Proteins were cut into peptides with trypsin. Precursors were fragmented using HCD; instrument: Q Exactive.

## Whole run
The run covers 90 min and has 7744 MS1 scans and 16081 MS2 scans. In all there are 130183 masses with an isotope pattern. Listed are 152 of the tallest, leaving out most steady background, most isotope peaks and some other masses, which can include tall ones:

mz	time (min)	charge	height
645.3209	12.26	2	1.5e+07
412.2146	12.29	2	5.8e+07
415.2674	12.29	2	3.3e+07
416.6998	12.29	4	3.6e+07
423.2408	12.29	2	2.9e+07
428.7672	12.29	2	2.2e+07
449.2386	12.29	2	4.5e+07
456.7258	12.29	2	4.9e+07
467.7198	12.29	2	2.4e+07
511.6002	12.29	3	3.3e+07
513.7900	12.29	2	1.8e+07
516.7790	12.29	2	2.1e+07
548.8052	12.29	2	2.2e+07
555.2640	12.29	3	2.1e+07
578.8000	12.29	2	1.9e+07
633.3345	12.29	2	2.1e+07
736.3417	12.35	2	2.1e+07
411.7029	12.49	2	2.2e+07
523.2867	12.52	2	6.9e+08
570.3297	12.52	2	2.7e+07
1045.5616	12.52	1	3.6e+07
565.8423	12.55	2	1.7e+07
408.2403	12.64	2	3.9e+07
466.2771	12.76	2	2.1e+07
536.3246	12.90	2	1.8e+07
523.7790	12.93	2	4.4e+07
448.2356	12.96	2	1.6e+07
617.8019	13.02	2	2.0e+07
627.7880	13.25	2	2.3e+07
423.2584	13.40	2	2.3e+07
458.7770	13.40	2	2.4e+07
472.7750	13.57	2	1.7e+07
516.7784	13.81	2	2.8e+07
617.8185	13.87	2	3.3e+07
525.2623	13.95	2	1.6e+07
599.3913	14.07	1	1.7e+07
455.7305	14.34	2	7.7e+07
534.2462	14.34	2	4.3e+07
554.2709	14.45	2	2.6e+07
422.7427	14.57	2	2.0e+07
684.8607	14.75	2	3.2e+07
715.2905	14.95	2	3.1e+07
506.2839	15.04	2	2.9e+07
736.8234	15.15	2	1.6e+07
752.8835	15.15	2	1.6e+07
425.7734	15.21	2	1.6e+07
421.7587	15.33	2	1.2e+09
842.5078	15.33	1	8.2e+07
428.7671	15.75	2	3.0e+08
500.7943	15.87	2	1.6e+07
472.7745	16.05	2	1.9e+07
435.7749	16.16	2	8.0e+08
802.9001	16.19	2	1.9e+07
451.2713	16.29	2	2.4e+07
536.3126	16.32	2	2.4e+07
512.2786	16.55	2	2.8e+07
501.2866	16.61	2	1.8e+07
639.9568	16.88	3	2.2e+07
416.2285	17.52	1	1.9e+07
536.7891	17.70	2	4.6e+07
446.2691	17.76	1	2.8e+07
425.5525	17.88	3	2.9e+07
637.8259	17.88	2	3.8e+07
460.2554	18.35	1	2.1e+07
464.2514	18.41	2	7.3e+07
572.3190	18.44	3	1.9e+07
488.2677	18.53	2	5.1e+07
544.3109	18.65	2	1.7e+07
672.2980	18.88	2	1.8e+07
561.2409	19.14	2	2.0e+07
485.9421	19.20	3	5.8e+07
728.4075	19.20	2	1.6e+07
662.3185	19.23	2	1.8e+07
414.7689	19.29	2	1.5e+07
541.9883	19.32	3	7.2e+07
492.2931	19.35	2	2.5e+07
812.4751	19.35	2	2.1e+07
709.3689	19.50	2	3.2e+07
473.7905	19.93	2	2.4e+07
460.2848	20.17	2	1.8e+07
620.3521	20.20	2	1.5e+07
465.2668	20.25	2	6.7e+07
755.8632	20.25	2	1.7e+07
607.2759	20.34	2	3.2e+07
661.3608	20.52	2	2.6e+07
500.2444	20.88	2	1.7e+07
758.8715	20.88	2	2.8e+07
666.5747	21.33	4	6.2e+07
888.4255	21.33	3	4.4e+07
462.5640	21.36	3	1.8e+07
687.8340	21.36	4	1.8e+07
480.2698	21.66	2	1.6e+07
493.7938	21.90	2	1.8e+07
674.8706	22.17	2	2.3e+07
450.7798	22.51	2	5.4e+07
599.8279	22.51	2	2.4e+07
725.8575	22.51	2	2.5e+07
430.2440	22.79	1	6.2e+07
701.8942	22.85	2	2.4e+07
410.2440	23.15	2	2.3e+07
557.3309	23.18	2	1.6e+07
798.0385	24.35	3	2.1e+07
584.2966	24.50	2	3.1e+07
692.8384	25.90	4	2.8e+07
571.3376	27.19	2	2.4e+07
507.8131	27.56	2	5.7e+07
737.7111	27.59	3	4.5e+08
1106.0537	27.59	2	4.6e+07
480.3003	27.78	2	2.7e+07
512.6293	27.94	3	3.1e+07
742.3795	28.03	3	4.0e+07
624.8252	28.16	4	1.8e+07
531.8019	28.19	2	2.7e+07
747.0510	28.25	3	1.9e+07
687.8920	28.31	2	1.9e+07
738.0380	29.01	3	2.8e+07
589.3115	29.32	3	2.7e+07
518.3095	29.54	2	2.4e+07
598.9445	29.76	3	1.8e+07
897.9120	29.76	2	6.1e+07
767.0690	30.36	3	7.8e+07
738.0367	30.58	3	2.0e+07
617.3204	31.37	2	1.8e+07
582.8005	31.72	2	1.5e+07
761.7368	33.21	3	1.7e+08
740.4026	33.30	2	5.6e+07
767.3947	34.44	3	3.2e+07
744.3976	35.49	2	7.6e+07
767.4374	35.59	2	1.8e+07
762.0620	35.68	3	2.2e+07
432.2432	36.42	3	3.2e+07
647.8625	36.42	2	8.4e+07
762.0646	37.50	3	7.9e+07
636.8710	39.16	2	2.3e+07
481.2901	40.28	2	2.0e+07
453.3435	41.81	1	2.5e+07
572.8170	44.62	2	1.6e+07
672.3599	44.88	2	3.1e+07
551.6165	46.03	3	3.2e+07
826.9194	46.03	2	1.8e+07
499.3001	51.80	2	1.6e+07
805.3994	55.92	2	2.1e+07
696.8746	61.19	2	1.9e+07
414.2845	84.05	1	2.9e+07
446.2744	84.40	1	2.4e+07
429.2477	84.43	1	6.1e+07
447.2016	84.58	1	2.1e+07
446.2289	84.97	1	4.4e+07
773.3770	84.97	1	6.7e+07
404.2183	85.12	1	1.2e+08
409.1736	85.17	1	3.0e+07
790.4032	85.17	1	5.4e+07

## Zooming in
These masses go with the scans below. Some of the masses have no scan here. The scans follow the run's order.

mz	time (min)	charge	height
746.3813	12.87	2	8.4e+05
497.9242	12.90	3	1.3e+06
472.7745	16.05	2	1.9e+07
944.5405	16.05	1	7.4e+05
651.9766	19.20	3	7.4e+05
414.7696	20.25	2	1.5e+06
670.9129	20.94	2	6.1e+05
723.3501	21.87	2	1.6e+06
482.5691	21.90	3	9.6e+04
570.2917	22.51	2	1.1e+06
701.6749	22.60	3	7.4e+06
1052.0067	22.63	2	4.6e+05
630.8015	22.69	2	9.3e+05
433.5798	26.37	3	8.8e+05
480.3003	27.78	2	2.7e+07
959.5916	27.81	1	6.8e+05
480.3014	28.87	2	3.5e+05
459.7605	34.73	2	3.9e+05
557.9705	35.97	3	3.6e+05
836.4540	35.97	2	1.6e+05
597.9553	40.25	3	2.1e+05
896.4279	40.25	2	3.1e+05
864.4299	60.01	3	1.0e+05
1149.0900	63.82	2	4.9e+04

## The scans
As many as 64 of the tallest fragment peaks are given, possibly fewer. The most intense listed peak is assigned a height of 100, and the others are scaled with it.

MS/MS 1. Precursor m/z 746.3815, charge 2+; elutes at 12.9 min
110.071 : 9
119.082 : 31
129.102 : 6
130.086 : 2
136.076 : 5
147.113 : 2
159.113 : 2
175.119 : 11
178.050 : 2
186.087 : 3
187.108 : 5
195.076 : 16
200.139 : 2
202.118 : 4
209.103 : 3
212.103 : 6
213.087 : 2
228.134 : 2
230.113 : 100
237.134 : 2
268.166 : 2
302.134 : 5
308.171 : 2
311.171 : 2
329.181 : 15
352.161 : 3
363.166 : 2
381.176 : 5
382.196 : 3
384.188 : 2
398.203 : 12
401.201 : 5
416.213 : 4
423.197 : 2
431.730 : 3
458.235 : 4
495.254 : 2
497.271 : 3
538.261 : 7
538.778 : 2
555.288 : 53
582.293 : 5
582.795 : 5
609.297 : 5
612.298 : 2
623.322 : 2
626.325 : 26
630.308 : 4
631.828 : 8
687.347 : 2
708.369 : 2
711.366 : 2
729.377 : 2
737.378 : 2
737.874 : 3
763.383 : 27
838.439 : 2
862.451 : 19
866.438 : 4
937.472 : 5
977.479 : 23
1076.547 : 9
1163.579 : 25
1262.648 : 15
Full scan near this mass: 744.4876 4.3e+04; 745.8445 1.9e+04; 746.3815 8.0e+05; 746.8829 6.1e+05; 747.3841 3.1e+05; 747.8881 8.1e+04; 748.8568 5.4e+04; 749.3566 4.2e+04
Peptide: TQVSVDVHAPGPER
Est. probability: 99%
Annotation:
mz,ion
175.119,y1
458.235,y4
555.288,y5
626.325,y6
763.383,y7
382.196,y7++
862.451,y8
431.730,y8++
977.479,y9
1076.547,y10
538.778,y10++
1163.579,y11
582.293,y11++
1262.648,y12
631.828,y12++
230.113,b2
329.181,b3
416.213,b4
630.308,b6
729.377,b7
866.438,b8
937.472,b9
384.188,y3-NH3
538.261,y5-NH3
609.297,y6-NH3
687.347,y13-NH3++
212.103,b2-H2O
213.087,b2-NH3
311.171,b3-H2O
398.203,b4-H2O
497.271,b5-H2O
612.298,b6-H2O
711.366,b7-H2O
202.118,a2
838.439,a8
737.378,prec-H2O++
737.874,prec-NH3++
159.113,internal-VS-CO
187.108,internal-VS
200.139,internal-QV-CO
209.103,internal-HA
228.134,internal-QV
237.134,internal-VH
302.134,internal-SVD
308.171,internal-VHA
352.161,internal-DVH
381.176,internal-PGPE
401.201,internal-VSVD
423.197,internal-DVHA
110.071,immonium H
582.795,y11++ iso1

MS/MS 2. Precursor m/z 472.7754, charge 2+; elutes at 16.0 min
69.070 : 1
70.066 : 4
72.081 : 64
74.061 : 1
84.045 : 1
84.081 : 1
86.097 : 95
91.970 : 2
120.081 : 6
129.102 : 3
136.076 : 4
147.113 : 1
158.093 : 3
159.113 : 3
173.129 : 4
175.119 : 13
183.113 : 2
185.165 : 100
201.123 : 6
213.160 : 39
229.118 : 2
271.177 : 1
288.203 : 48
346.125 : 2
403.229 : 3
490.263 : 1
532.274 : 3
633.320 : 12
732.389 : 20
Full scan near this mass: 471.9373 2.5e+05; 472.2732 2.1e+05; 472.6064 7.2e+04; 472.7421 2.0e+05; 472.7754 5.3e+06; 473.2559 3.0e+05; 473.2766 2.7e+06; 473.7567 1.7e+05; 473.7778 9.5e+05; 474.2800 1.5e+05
Peptide: VIVTEDLR
Est. probability: 99%
Annotation:
mz,ion
175.119,y1
288.203,y2
403.229,y3
532.274,y4
633.320,y5
732.389,y6
213.160,b2
158.093,y1-NH3
271.177,y2-NH3
185.165,a2
173.129,internal-VT-CO
183.113,internal-VT-H2O
201.123,internal-VT
229.118,internal-DL
346.125,internal-TED
72.081,immonium V
74.061,immonium T
84.045,immonium E-H2O
86.097,immonium L/I

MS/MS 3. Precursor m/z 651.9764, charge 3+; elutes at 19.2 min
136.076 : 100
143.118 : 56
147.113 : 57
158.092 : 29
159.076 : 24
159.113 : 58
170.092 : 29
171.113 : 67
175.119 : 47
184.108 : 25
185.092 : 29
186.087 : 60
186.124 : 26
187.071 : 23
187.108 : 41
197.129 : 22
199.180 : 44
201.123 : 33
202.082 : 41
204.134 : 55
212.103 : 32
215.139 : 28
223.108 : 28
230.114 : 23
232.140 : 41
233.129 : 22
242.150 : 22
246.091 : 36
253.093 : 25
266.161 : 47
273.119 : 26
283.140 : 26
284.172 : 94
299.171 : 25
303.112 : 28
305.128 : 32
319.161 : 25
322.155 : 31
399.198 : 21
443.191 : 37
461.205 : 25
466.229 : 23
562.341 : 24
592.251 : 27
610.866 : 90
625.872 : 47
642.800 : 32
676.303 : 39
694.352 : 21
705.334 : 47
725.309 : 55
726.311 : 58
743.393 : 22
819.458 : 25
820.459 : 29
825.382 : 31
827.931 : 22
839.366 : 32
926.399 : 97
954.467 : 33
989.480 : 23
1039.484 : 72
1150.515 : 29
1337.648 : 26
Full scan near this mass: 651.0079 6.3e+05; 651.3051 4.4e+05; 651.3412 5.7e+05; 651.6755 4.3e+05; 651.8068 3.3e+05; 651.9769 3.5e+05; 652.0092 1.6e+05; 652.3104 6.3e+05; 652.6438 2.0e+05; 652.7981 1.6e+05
Peptide: VSNANMGLQLSYNYDHK
Est. probability: 99%
Annotation:
mz,ion
147.113,y1
284.172,y2
399.198,y3
676.303,y5
839.366,y6
926.399,y7
1039.484,y8
1337.648,y11
187.108,b2
266.161,y2-H2O
273.119,y4-NH3++
1150.515,y9-NH3
283.140,b3-H2O
159.113,a2
299.171,internal-GLQ
303.112,internal-NMG
136.076,immonium Y

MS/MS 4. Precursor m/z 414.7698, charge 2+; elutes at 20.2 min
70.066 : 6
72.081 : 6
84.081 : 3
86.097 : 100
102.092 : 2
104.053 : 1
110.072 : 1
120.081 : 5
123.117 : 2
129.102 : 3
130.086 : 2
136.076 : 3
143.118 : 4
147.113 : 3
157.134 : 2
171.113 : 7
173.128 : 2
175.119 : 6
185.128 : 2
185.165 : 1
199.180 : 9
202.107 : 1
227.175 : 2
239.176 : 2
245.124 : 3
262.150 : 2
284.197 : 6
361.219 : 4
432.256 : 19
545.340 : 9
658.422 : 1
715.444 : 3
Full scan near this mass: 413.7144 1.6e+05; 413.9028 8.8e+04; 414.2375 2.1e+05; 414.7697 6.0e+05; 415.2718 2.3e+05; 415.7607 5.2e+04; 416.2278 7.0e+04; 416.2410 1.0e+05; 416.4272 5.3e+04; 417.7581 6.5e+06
Peptide: LGIIAVSR
Est. probability: 99%
Annotation:
mz,ion
175.119,y1
262.150,y2
361.219,y3
432.256,y4
545.340,y5
658.422,y6
715.444,y7
171.113,b2
284.197,b3
245.124,y2-NH3
143.118,a2
157.134,internal-IA-CO
185.128,internal-IA
199.180,internal-II-CO
227.175,internal-II
72.081,immonium V
86.097,immonium L/I

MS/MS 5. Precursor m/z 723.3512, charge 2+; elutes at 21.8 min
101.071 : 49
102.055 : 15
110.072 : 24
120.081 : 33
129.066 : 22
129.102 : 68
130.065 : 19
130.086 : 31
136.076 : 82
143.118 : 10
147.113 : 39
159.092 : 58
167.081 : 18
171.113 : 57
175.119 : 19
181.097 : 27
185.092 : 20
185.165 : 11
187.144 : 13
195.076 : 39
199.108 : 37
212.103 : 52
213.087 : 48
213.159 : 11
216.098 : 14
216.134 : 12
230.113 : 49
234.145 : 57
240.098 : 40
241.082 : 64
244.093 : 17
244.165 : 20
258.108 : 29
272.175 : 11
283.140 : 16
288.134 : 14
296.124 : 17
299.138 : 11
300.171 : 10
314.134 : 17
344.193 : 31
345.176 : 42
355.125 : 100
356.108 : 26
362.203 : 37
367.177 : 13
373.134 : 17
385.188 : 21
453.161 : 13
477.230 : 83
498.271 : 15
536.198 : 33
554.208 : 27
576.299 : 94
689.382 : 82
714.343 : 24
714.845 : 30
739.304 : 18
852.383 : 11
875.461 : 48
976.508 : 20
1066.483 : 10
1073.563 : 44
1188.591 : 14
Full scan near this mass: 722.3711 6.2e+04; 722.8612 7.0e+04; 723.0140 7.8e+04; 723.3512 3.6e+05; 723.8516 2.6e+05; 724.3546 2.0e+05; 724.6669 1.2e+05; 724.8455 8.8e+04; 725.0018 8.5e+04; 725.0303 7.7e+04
Peptide: QEDPTWIVDQSK
Est. probability: 99%
Annotation:
mz,ion
147.113,y1
234.145,y2
362.203,y3
477.230,y4
576.299,y5
689.382,y6
875.461,y7
976.508,y8
1073.563,y9
1188.591,y10
258.108,b2
373.134,b3
129.102,y1-H2O
130.086,y1-NH3
216.134,y2-H2O
344.193,y3-H2O
345.176,y3-NH3
240.098,b2-H2O
241.082,b2-NH3
355.125,b3-H2O
356.108,b3-NH3
453.161,b4-NH3
554.208,b5-NH3
739.304,b6-H2O
852.383,b7-H2O
1066.483,b9-H2O
101.071,a1
230.113,a2
714.343,prec-H2O++
171.113,internal-PT-CO
181.097,internal-PT-H2O
185.092,internal-DP-CO
185.165,internal-IV-CO
199.108,internal-PT
213.087,internal-DP
213.159,internal-IV
216.098,internal-QS
244.093,internal-DQ
272.175,internal-WI-CO
288.134,internal-TW
296.124,internal-DPT-H2O
300.171,internal-WI
314.134,internal-DPT
367.177,internal-PTW-H2O
385.188,internal-PTW
498.271,internal-PTWI
102.055,immonium E
159.092,immonium W
714.845,prec-H2O++ iso1

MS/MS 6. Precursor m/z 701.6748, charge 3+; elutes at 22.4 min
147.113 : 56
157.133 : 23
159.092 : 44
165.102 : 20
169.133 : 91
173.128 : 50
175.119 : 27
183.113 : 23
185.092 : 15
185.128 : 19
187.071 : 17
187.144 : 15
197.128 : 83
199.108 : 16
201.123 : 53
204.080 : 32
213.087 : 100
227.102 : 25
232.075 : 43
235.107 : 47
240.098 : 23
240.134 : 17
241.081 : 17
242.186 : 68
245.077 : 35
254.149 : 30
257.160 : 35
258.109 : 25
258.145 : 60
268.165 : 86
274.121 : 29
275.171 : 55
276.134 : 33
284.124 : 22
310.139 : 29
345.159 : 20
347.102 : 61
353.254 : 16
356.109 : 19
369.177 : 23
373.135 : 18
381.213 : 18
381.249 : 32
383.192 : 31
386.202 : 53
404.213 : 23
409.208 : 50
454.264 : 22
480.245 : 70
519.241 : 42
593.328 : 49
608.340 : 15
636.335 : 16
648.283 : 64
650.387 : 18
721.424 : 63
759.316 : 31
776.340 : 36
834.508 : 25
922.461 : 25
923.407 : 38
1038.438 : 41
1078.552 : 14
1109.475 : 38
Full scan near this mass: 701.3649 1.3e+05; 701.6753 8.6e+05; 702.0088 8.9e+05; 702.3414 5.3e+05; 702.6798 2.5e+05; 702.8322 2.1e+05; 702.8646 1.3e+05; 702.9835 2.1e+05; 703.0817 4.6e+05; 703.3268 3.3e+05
Peptide: LKPDPVALC(cam)ADFQEDEQK
Est. probability: 99%
Annotation:
mz,ion
147.113,y1
275.171,y2
404.213,y3
519.241,y4
648.283,y5
776.340,y6
923.407,y7
1038.438,y8
1109.475,y9
242.186,b2
454.264,b4
650.387,b6
721.424,b7
834.508,b8
257.160,y2-H2O
258.145,y2-NH3
386.202,y3-H2O
759.316,y6-NH3
268.165,internal-PVA
310.139,internal-PDP
345.159,internal-ALC(cam)
347.102,internal-C(cam)AD
373.135,internal-QED
381.249,internal-PVAL
383.192,internal-DPVA
409.208,internal-PDPV
480.245,internal-PDPVA
593.328,internal-PDPVAL

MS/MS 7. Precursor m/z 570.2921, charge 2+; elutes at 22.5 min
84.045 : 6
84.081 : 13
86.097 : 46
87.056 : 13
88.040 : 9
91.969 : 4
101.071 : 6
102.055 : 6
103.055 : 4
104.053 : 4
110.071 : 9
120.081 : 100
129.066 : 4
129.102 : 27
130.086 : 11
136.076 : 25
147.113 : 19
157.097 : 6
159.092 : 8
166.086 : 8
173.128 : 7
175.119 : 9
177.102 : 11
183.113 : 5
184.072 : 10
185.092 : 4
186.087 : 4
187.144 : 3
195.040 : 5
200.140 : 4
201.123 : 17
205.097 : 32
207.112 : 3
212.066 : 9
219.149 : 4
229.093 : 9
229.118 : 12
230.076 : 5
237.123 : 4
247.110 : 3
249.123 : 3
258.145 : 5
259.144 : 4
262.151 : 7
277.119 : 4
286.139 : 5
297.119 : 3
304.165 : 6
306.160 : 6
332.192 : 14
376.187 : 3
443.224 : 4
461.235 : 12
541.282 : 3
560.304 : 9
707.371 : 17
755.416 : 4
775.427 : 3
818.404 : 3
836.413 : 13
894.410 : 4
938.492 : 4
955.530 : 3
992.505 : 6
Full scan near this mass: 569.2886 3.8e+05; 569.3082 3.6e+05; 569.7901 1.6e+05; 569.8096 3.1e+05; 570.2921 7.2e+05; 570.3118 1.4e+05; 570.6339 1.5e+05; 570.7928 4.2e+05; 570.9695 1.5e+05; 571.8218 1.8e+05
Peptide: FGVEDFANLK
Est. probability: 85%
Alternative assignments: something else 15%
Annotation:
mz,ion
147.113,y1
707.371,y6
836.413,y7
992.505,y9
205.097,b2
304.165,b3
129.102,y1-H2O
130.086,y1-NH3
818.404,y7-H2O
177.102,a2
157.097,internal-GV
186.087,internal-AN
201.123,internal-VE-CO
229.118,internal-VE
286.139,internal-GVE
84.045,immonium E-H2O
84.081,immonium K-NH3
86.097,immonium L/I
87.056,immonium N
88.040,immonium D
102.055,immonium E
120.081,immonium F

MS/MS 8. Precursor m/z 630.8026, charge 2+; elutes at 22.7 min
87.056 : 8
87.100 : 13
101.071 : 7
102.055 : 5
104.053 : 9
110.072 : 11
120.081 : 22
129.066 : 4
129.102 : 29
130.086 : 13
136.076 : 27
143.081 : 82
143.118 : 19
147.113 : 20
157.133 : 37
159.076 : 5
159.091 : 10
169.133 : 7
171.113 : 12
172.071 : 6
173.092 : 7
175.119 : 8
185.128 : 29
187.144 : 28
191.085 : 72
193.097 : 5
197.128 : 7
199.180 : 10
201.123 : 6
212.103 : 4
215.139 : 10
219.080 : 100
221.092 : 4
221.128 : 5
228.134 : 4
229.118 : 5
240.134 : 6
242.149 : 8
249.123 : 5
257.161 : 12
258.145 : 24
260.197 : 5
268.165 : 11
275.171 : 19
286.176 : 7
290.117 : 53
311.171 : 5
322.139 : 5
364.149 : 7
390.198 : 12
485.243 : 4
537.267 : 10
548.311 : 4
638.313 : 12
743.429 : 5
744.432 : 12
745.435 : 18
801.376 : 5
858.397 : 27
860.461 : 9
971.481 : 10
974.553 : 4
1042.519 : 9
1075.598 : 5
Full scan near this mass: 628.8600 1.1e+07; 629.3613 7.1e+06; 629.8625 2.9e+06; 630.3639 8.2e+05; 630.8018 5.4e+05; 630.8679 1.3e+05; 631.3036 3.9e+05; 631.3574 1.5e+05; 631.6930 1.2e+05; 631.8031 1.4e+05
Peptide: SMALGYTFDQK
Est. probability: 99%
Annotation:
mz,ion
147.113,y1
275.171,y2
390.198,y3
537.267,y4
638.313,y5
801.376,y6
858.397,y7
971.481,y8
1042.519,y9
219.080,b2
290.117,b3
129.102,y1-H2O
130.086,y1-NH3
257.161,y2-H2O
258.145,y2-NH3
191.085,a2
143.118,internal-LG-CO
157.133,internal-AL-CO
171.113,internal-LG
185.128,internal-AL
193.097,internal-GY-CO
221.092,internal-GY
221.128,internal-TF-CO
242.149,internal-ALG
249.123,internal-TF
322.139,internal-GYT
364.149,internal-TFD
101.071,immonium Q
104.053,immonium M
120.081,immonium F
136.076,immonium Y

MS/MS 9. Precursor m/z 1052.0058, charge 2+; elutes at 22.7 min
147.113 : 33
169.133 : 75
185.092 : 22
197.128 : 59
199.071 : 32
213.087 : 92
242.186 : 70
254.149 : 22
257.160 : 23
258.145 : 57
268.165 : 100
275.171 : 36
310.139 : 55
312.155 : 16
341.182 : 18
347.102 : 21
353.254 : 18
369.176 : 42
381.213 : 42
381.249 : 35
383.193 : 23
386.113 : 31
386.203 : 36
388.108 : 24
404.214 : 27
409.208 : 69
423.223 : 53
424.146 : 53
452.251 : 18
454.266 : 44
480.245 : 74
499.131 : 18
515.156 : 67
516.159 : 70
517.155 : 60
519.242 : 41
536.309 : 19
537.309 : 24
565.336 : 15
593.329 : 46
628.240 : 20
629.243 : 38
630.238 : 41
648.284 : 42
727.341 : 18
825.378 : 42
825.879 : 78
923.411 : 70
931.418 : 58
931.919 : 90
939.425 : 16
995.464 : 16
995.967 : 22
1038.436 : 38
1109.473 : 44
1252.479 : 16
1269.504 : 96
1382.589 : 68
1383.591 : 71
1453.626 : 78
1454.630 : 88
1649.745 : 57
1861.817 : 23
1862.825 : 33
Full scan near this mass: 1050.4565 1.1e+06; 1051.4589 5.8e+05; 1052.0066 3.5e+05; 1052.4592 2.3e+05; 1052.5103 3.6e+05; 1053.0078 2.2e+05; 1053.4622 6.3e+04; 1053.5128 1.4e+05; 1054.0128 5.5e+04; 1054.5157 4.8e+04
Same neutral mass as scan 6, in a different charge state and at about the same time. Shared peaks include scan 6's y1, y2, y3, y4, y5, y7, y8 and y9.
Peptide: LKPDPVALC(cam)ADFQEDEQK
Est. probability: 99%
Annotation:
mz,ion
147.113,y1
275.171,y2
404.214,y3
519.242,y4
648.284,y5
923.411,y7
1038.436,y8
1109.473,y9
1269.504,y10
1382.589,y11
1453.626,y12
1649.745,y14
825.378,y14++
1861.817,y16
931.418,y16++
995.464,y17++
242.186,b2
454.266,b4
257.160,y2-H2O
258.145,y2-NH3
386.203,y3-H2O
1252.479,y10-NH3
268.165,internal-PVA
310.139,internal-PDP
312.155,internal-DPV
341.182,internal-KPD
347.102,internal-C(cam)AD
381.249,internal-PVAL
383.193,internal-DPVA
409.208,internal-PDPV
480.245,internal-PDPVA
593.329,internal-PDPVAL
825.879,y14++ iso1
931.919,y16++ iso1
995.967,y17++ iso1
1383.591,y11 iso1
1454.630,y12 iso1
1862.825,y16 iso1

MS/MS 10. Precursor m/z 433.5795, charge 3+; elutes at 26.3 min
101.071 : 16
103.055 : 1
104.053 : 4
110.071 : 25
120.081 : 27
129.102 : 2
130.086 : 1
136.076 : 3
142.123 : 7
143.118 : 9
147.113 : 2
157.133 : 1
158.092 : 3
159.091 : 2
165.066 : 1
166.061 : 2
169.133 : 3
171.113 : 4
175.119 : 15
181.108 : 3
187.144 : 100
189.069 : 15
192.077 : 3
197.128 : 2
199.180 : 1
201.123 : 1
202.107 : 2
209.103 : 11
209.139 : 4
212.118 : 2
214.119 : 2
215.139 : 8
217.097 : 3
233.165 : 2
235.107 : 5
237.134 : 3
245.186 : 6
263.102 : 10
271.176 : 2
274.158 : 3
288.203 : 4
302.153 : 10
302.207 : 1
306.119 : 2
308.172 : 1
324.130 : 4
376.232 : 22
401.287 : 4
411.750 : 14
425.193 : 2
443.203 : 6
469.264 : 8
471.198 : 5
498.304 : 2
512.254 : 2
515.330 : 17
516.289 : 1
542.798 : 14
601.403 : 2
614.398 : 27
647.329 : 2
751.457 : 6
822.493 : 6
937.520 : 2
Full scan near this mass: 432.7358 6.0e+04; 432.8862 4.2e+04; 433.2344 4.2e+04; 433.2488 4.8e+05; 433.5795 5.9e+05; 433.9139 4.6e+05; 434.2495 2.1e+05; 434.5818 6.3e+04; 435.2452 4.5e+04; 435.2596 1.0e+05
Peptide: TLFDAHVNLLR
Est. probability: 99%
Annotation:
mz,ion
175.119,y1
288.203,y2
401.287,y3
515.330,y4
614.398,y5
751.457,y6
376.232,y6++
822.493,y7
411.750,y7++
937.520,y8
469.264,y8++
542.798,y9++
215.139,b2
158.092,y1-NH3
271.176,y2-NH3
498.304,y4-NH3
197.128,b2-H2O
187.144,a2
181.108,internal-AH-CO
209.103,internal-AH
209.139,internal-HV-CO
214.119,internal-VN
235.107,internal-FD-CO
237.134,internal-HV
263.102,internal-FD
308.172,internal-AHV
324.130,internal-DAH
471.198,internal-FDAH
110.071,immonium H
120.081,immonium F

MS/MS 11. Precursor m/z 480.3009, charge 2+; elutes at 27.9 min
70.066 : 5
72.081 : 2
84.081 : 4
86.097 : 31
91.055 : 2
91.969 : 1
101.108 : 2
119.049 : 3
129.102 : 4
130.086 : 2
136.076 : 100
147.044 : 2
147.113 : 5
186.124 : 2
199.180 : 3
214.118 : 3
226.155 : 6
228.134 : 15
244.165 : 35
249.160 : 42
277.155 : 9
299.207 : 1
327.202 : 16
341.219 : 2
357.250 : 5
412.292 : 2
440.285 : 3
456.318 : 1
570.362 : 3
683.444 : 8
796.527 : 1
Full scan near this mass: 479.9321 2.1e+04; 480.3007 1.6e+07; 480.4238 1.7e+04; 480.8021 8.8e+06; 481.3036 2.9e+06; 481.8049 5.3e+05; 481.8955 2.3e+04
Peptide: VQVLYIPK
Est. probability: 90%
Annotation:
mz,ion
147.113,y1
244.165,y2
357.250,y3
228.134,b2
327.202,b3
440.285,b4
129.102,y1-H2O
130.086,y1-NH3
226.155,y2-H2O
299.207,a3
412.292,a4
249.160,internal-LY-CO
277.155,internal-LY
341.219,internal-QVL
70.066,immonium P
72.081,immonium V
84.081,immonium K-NH3
86.097,immonium L/I
101.108,immonium K
136.076,immonium Y

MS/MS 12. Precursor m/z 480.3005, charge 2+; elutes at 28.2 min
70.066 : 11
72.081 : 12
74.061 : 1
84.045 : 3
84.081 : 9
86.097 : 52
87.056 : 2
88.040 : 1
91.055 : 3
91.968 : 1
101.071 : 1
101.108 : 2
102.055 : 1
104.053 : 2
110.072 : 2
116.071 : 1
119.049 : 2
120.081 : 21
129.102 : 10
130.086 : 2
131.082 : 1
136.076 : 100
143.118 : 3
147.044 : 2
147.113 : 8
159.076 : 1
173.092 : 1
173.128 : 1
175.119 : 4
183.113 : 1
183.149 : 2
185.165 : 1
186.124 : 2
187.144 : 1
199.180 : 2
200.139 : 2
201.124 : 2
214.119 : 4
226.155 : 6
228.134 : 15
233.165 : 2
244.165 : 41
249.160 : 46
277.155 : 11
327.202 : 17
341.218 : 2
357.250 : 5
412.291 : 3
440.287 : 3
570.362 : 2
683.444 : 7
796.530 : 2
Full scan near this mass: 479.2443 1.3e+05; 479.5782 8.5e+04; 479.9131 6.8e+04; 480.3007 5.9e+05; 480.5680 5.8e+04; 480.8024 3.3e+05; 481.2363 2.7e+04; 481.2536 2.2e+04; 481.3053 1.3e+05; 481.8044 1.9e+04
The same precursor as scan 11 and at about the same time. Recurring here: scan 11's b2, b3, b4, y1, y2 and y3.
Peptide: VQVLYIPK
Est. probability: 80%
Alternative assignments: something else 20%
Annotation:
mz,ion
147.113,y1
244.165,y2
357.250,y3
228.134,b2
327.202,b3
440.287,b4
129.102,y1-H2O
130.086,y1-NH3
226.155,y2-H2O
200.139,a2
412.291,a4
249.160,internal-LY-CO
277.155,internal-LY
341.218,internal-QVL
70.066,immonium P
72.081,immonium V
84.045,immonium Q-NH3
84.081,immonium K-NH3
86.097,immonium L/I
101.071,immonium Q
101.108,immonium K
136.076,immonium Y

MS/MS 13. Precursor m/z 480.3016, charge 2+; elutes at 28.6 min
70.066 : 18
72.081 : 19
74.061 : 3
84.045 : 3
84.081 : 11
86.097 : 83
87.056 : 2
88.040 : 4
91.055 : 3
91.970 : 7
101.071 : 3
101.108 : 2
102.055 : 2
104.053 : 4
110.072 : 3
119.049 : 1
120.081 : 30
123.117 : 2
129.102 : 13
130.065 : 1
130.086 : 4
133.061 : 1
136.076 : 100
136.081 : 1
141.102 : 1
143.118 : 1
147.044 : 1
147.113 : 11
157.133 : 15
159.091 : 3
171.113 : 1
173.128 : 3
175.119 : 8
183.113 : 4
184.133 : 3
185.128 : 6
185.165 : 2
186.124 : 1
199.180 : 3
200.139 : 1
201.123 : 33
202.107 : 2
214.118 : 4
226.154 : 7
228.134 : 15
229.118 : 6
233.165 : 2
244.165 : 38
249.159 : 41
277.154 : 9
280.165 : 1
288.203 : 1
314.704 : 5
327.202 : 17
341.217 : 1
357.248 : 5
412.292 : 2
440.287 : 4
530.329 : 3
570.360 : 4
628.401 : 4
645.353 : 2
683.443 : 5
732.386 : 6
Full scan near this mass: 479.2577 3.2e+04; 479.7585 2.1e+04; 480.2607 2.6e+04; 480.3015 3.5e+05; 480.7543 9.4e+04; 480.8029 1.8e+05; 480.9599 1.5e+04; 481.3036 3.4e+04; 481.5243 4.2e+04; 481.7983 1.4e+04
Same precursor as scan 11. The peaks in common include that scan's b2, b3, b4, y1, y2 and y3.
Peptide: VQVLYIPK
Est. probability: 70%
Alternative assignments: something else 30%
Annotation:
mz,ion
147.113,y1
244.165,y2
357.248,y3
228.134,b2
327.202,b3
440.287,b4
129.102,y1-H2O
130.086,y1-NH3
226.154,y2-H2O
200.139,a2
412.292,a4
249.159,internal-LY-CO
277.154,internal-LY
341.217,internal-QVL
70.066,immonium P
72.081,immonium V
84.045,immonium Q-NH3
84.081,immonium K-NH3
86.097,immonium L/I
101.071,immonium Q
101.108,immonium K
136.076,immonium Y

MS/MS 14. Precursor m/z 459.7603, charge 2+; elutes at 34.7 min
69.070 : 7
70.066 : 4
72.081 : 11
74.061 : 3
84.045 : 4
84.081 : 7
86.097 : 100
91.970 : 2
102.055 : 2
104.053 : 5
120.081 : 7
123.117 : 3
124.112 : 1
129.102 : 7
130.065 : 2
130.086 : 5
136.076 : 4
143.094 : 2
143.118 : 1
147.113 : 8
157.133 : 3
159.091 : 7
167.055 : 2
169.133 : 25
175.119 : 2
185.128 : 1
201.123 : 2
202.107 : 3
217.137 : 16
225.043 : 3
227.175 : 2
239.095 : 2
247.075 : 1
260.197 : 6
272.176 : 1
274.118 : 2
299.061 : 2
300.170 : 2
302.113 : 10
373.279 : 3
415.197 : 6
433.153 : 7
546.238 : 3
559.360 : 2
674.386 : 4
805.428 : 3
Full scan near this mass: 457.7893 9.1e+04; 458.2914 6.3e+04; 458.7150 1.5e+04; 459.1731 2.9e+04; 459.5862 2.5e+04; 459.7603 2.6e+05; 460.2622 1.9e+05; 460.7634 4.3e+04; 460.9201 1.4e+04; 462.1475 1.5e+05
Peptide: IMDWLIK
Est. probability: 95%
Annotation:
mz,ion
147.113,y1
260.197,y2
373.279,y3
559.360,y4
674.386,y5
805.428,y6
546.238,b4
129.102,y1-H2O
130.086,y1-NH3
217.137,a2
227.175,internal-LI
247.075,internal-MD
272.176,internal-WL-CO
274.118,internal-DW-CO
300.170,internal-WL
302.113,internal-DW
415.197,internal-DWL
433.153,internal-MDW
84.081,immonium K-NH3
86.097,immonium L/I
104.053,immonium M
159.091,immonium W

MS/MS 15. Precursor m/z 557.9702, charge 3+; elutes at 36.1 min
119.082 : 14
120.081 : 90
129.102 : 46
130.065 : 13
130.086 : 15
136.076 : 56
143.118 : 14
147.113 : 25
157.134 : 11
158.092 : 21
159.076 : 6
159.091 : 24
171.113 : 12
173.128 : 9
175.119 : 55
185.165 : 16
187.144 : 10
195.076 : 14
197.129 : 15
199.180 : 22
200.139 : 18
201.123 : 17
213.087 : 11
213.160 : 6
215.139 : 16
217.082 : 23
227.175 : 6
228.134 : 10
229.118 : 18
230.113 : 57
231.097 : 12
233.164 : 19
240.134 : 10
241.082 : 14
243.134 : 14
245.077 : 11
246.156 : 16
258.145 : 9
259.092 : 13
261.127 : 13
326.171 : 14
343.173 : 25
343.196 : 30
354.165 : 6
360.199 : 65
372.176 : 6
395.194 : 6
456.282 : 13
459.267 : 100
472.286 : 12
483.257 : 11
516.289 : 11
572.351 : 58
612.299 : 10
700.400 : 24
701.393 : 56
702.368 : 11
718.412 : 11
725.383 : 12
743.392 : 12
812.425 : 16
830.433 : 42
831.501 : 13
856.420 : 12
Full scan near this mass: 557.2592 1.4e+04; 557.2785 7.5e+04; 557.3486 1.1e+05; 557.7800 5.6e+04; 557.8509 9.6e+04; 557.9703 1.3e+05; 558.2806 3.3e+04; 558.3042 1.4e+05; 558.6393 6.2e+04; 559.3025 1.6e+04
Peptide: TQIIETGVEELVNAR
Est. probability: 99%
Annotation:
mz,ion
175.119,y1
246.156,y2
360.199,y3
459.267,y4
572.351,y5
701.393,y6
830.433,y7
230.113,b2
343.196,b3
456.282,b4
743.392,b7
158.092,y1-NH3
343.173,y3-NH3
812.425,y7-H2O
213.087,b2-NH3
326.171,b3-NH3
725.383,b7-H2O
159.076,internal-TG
185.165,internal-LV-CO
199.180,internal-II-CO
201.123,internal-VE-CO
213.160,internal-LV
215.139,internal-IE-CO
227.175,internal-II
229.118,internal-VE
231.097,internal-ET
240.134,internal-TGV-H2O
241.082,internal-EE-H2O
243.134,internal-IE
258.145,internal-TGV
259.092,internal-EE
354.165,internal-EEL-H2O
372.176,internal-EEL

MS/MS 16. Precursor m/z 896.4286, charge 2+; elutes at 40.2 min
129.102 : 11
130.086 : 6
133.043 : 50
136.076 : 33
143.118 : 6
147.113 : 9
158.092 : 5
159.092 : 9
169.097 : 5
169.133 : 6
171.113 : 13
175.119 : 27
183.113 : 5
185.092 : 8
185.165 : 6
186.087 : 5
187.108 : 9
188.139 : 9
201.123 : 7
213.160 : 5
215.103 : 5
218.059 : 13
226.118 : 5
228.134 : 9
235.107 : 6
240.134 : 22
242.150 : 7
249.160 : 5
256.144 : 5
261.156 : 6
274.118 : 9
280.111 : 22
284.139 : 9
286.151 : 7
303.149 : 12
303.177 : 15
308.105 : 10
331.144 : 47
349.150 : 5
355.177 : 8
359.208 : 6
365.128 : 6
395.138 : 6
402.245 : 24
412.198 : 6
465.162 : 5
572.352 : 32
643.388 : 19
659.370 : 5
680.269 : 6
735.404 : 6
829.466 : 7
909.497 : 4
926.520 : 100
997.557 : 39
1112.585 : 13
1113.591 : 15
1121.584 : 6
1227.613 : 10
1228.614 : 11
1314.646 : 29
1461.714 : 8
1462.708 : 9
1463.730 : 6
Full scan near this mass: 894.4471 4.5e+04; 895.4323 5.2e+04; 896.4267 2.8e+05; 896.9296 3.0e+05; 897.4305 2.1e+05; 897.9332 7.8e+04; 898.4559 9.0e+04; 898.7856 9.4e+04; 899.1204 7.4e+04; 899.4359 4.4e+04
Peptide: LGC(cam)FSDDAPWAGIVQR
Est. probability: 99%
Annotation:
mz,ion
175.119,y1
303.177,y2
402.245,y3
572.352,y5
643.388,y6
829.466,y7
926.520,y8
997.557,y9
1112.585,y10
1227.613,y11
1314.646,y12
1461.714,y13
171.113,b2
331.144,b3
680.269,b6
158.092,y1-NH3
286.151,y2-NH3
909.497,y8-NH3
143.118,a2
303.149,a3
169.097,internal-AP
185.165,internal-IV-CO
213.160,internal-IV
218.059,internal-GC(cam)
228.134,internal-VQ
235.107,internal-FS
242.150,internal-AGI
256.144,internal-PW-CO
280.111,internal-C(cam)F-CO
284.139,internal-PW
308.105,internal-C(cam)F
355.177,internal-APW
365.128,internal-GC(cam)F
395.138,internal-C(cam)FS
412.198,internal-PWAG
465.162,internal-FSDD
133.043,immonium C(cam)
159.092,immonium W
1113.591,y10 iso1
1228.614,y11 iso1
1462.708,y13 iso1

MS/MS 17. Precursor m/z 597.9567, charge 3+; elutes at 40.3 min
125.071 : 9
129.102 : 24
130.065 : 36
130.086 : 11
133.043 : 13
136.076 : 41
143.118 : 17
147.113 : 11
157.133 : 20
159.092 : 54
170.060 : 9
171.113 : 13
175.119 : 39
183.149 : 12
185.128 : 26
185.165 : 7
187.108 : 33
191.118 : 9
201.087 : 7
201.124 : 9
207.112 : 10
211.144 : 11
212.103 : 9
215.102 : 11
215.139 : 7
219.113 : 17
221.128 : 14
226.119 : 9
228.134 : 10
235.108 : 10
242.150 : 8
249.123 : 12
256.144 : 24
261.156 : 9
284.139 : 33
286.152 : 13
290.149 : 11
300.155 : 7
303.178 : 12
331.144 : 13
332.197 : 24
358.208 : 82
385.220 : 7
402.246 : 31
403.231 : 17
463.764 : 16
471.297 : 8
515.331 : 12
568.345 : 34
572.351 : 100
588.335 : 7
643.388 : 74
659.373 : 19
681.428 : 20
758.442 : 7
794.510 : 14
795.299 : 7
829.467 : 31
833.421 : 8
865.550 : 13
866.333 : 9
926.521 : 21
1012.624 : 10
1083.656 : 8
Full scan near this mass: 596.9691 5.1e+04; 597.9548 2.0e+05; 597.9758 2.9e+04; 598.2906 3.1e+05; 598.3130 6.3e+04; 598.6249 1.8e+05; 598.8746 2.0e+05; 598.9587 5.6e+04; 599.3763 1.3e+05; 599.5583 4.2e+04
The same neutral mass as scan 16, at another charge and at about the same time. Recurring here: that scan's b3, y1, y2, y3, y5, y6, y7 and y8.
Peptide: LGC(cam)FSDDAPWAGIVQR
Est. probability: 99%
Annotation:
mz,ion
175.119,y1
303.178,y2
402.246,y3
515.331,y4
572.351,y5
643.388,y6
829.467,y7
926.521,y8
463.764,y8++
171.113,b2
331.144,b3
795.299,b7
866.333,b8
286.152,y2-NH3
385.220,y3-NH3
143.118,a2
242.150,internal-AGI
133.043,immonium C(cam)
159.092,immonium W

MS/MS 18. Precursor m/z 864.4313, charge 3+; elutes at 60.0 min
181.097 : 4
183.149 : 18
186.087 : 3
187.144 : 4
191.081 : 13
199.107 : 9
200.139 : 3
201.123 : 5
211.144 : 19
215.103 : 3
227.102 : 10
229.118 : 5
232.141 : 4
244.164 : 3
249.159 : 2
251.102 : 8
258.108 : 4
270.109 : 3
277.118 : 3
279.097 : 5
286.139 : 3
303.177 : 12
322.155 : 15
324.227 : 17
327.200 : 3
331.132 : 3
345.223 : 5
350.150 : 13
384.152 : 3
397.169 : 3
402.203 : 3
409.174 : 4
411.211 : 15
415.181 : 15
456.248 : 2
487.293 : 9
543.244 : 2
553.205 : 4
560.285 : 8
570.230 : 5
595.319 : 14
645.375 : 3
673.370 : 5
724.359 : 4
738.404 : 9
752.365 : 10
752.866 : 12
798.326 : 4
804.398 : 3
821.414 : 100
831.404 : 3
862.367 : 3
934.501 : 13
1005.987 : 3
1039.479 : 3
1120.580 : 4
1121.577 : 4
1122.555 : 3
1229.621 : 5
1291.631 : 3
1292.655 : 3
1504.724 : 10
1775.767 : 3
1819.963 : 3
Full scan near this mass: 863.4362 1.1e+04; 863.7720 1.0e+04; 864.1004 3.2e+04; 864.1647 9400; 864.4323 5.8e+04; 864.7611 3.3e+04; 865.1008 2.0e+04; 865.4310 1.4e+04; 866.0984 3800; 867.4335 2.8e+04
Peptide: YWPILPTTDPN(deam)GNWLPESYIGR with an M+1 precursor
Est. probability: 85%
Alternative assignments: something else 15%
Annotation:
mz,ion
232.141,y2
345.223,y3
595.319,y5
724.359,y6
821.414,y7
411.211,y7++
934.501,y8
1120.580,y9
1291.631,y11
752.365,y13++
350.150,b2
560.285,b4
673.370,b5
402.203,y7-H2O++
322.155,a2
645.375,a5
181.097,internal-PT-H2O
183.149,internal-PI-CO
199.107,internal-PT
211.144,internal-PI
227.102,internal-PE
251.102,internal-SY
270.109,internal-PN(deam)G
324.227,internal-PIL
384.152,internal-PN(deam)GN
415.181,internal-PTTD
570.230,internal-PN(deam)GNW
752.866,y13++ iso1
1121.577,y9 iso1

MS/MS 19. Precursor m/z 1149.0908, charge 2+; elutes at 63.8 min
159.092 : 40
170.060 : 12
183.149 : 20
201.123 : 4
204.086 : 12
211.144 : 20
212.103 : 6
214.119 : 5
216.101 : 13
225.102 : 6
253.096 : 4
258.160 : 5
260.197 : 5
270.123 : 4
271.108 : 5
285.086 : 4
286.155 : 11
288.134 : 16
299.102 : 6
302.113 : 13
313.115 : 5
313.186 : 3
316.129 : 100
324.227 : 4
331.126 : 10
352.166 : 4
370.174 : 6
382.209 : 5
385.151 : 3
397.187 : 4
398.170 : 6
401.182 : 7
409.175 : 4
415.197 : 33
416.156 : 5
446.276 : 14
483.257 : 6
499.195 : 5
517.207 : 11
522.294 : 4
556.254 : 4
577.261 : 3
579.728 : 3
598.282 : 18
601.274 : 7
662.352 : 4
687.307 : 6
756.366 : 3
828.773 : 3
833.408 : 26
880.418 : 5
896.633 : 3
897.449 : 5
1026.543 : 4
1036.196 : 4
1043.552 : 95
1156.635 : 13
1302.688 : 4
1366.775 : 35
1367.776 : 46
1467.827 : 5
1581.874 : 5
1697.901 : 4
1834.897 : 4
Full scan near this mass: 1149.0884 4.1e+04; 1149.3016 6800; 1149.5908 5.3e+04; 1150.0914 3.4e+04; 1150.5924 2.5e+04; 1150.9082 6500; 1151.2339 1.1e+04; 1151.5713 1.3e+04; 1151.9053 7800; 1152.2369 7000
Peptide: WEVWDNTPLLPLGNTDWLK
Est. probability: 99%
Annotation:
mz,ion
260.197,y2
446.276,y3
662.352,y5
833.408,y7
1043.552,y9
1156.635,y10
1366.775,y12
1467.827,y13
1581.874,y14
316.129,b2
415.197,b3
601.274,b4
397.187,b3-H2O
288.134,a2
183.149,internal-PL-CO
211.144,internal-PL
258.160,internal-VW-CO
286.155,internal-VW
302.113,internal-WD
313.115,internal-DNT-H2O
324.227,internal-PLL
331.126,internal-DNT
382.209,internal-PLGN
401.182,internal-VWD
416.156,internal-WDN
483.257,internal-PLGNT
517.207,internal-WDNT
598.282,internal-PLGNTD
159.092,immonium W
1367.776,y12 iso1

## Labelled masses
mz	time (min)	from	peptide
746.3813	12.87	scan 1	TQVSVDVHAPGPER
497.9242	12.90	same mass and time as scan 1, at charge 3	TQVSVDVHAPGPER
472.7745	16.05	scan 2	VIVTEDLR
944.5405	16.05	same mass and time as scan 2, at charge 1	VIVTEDLR
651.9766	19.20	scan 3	VSNANMGLQLSYNYDHK
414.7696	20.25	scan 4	LGIIAVSR
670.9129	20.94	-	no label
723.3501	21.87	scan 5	QEDPTWIVDQSK
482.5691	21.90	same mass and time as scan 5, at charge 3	QEDPTWIVDQSK
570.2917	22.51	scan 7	FGVEDFANLK
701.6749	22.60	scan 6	LKPDPVALC(cam)ADFQEDEQK
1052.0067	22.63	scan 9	LKPDPVALC(cam)ADFQEDEQK
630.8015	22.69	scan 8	SMALGYTFDQK
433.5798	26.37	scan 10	TLFDAHVNLLR
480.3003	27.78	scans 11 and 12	VQVLYIPK
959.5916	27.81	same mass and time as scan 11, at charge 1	VQVLYIPK
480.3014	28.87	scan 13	VQVLYIPK (uncertain)
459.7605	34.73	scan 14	IMDWLIK
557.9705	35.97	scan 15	TQIIETGVEELVNAR
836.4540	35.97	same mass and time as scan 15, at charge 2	TQIIETGVEELVNAR
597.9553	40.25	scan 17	LGC(cam)FSDDAPWAGIVQR
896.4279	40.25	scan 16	LGC(cam)FSDDAPWAGIVQR
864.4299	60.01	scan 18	YWPILPTTDPN(deam)GNWLPESYIGR with an M+1 precursor
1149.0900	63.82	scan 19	WEVWDNTPLLPLGNTDWLK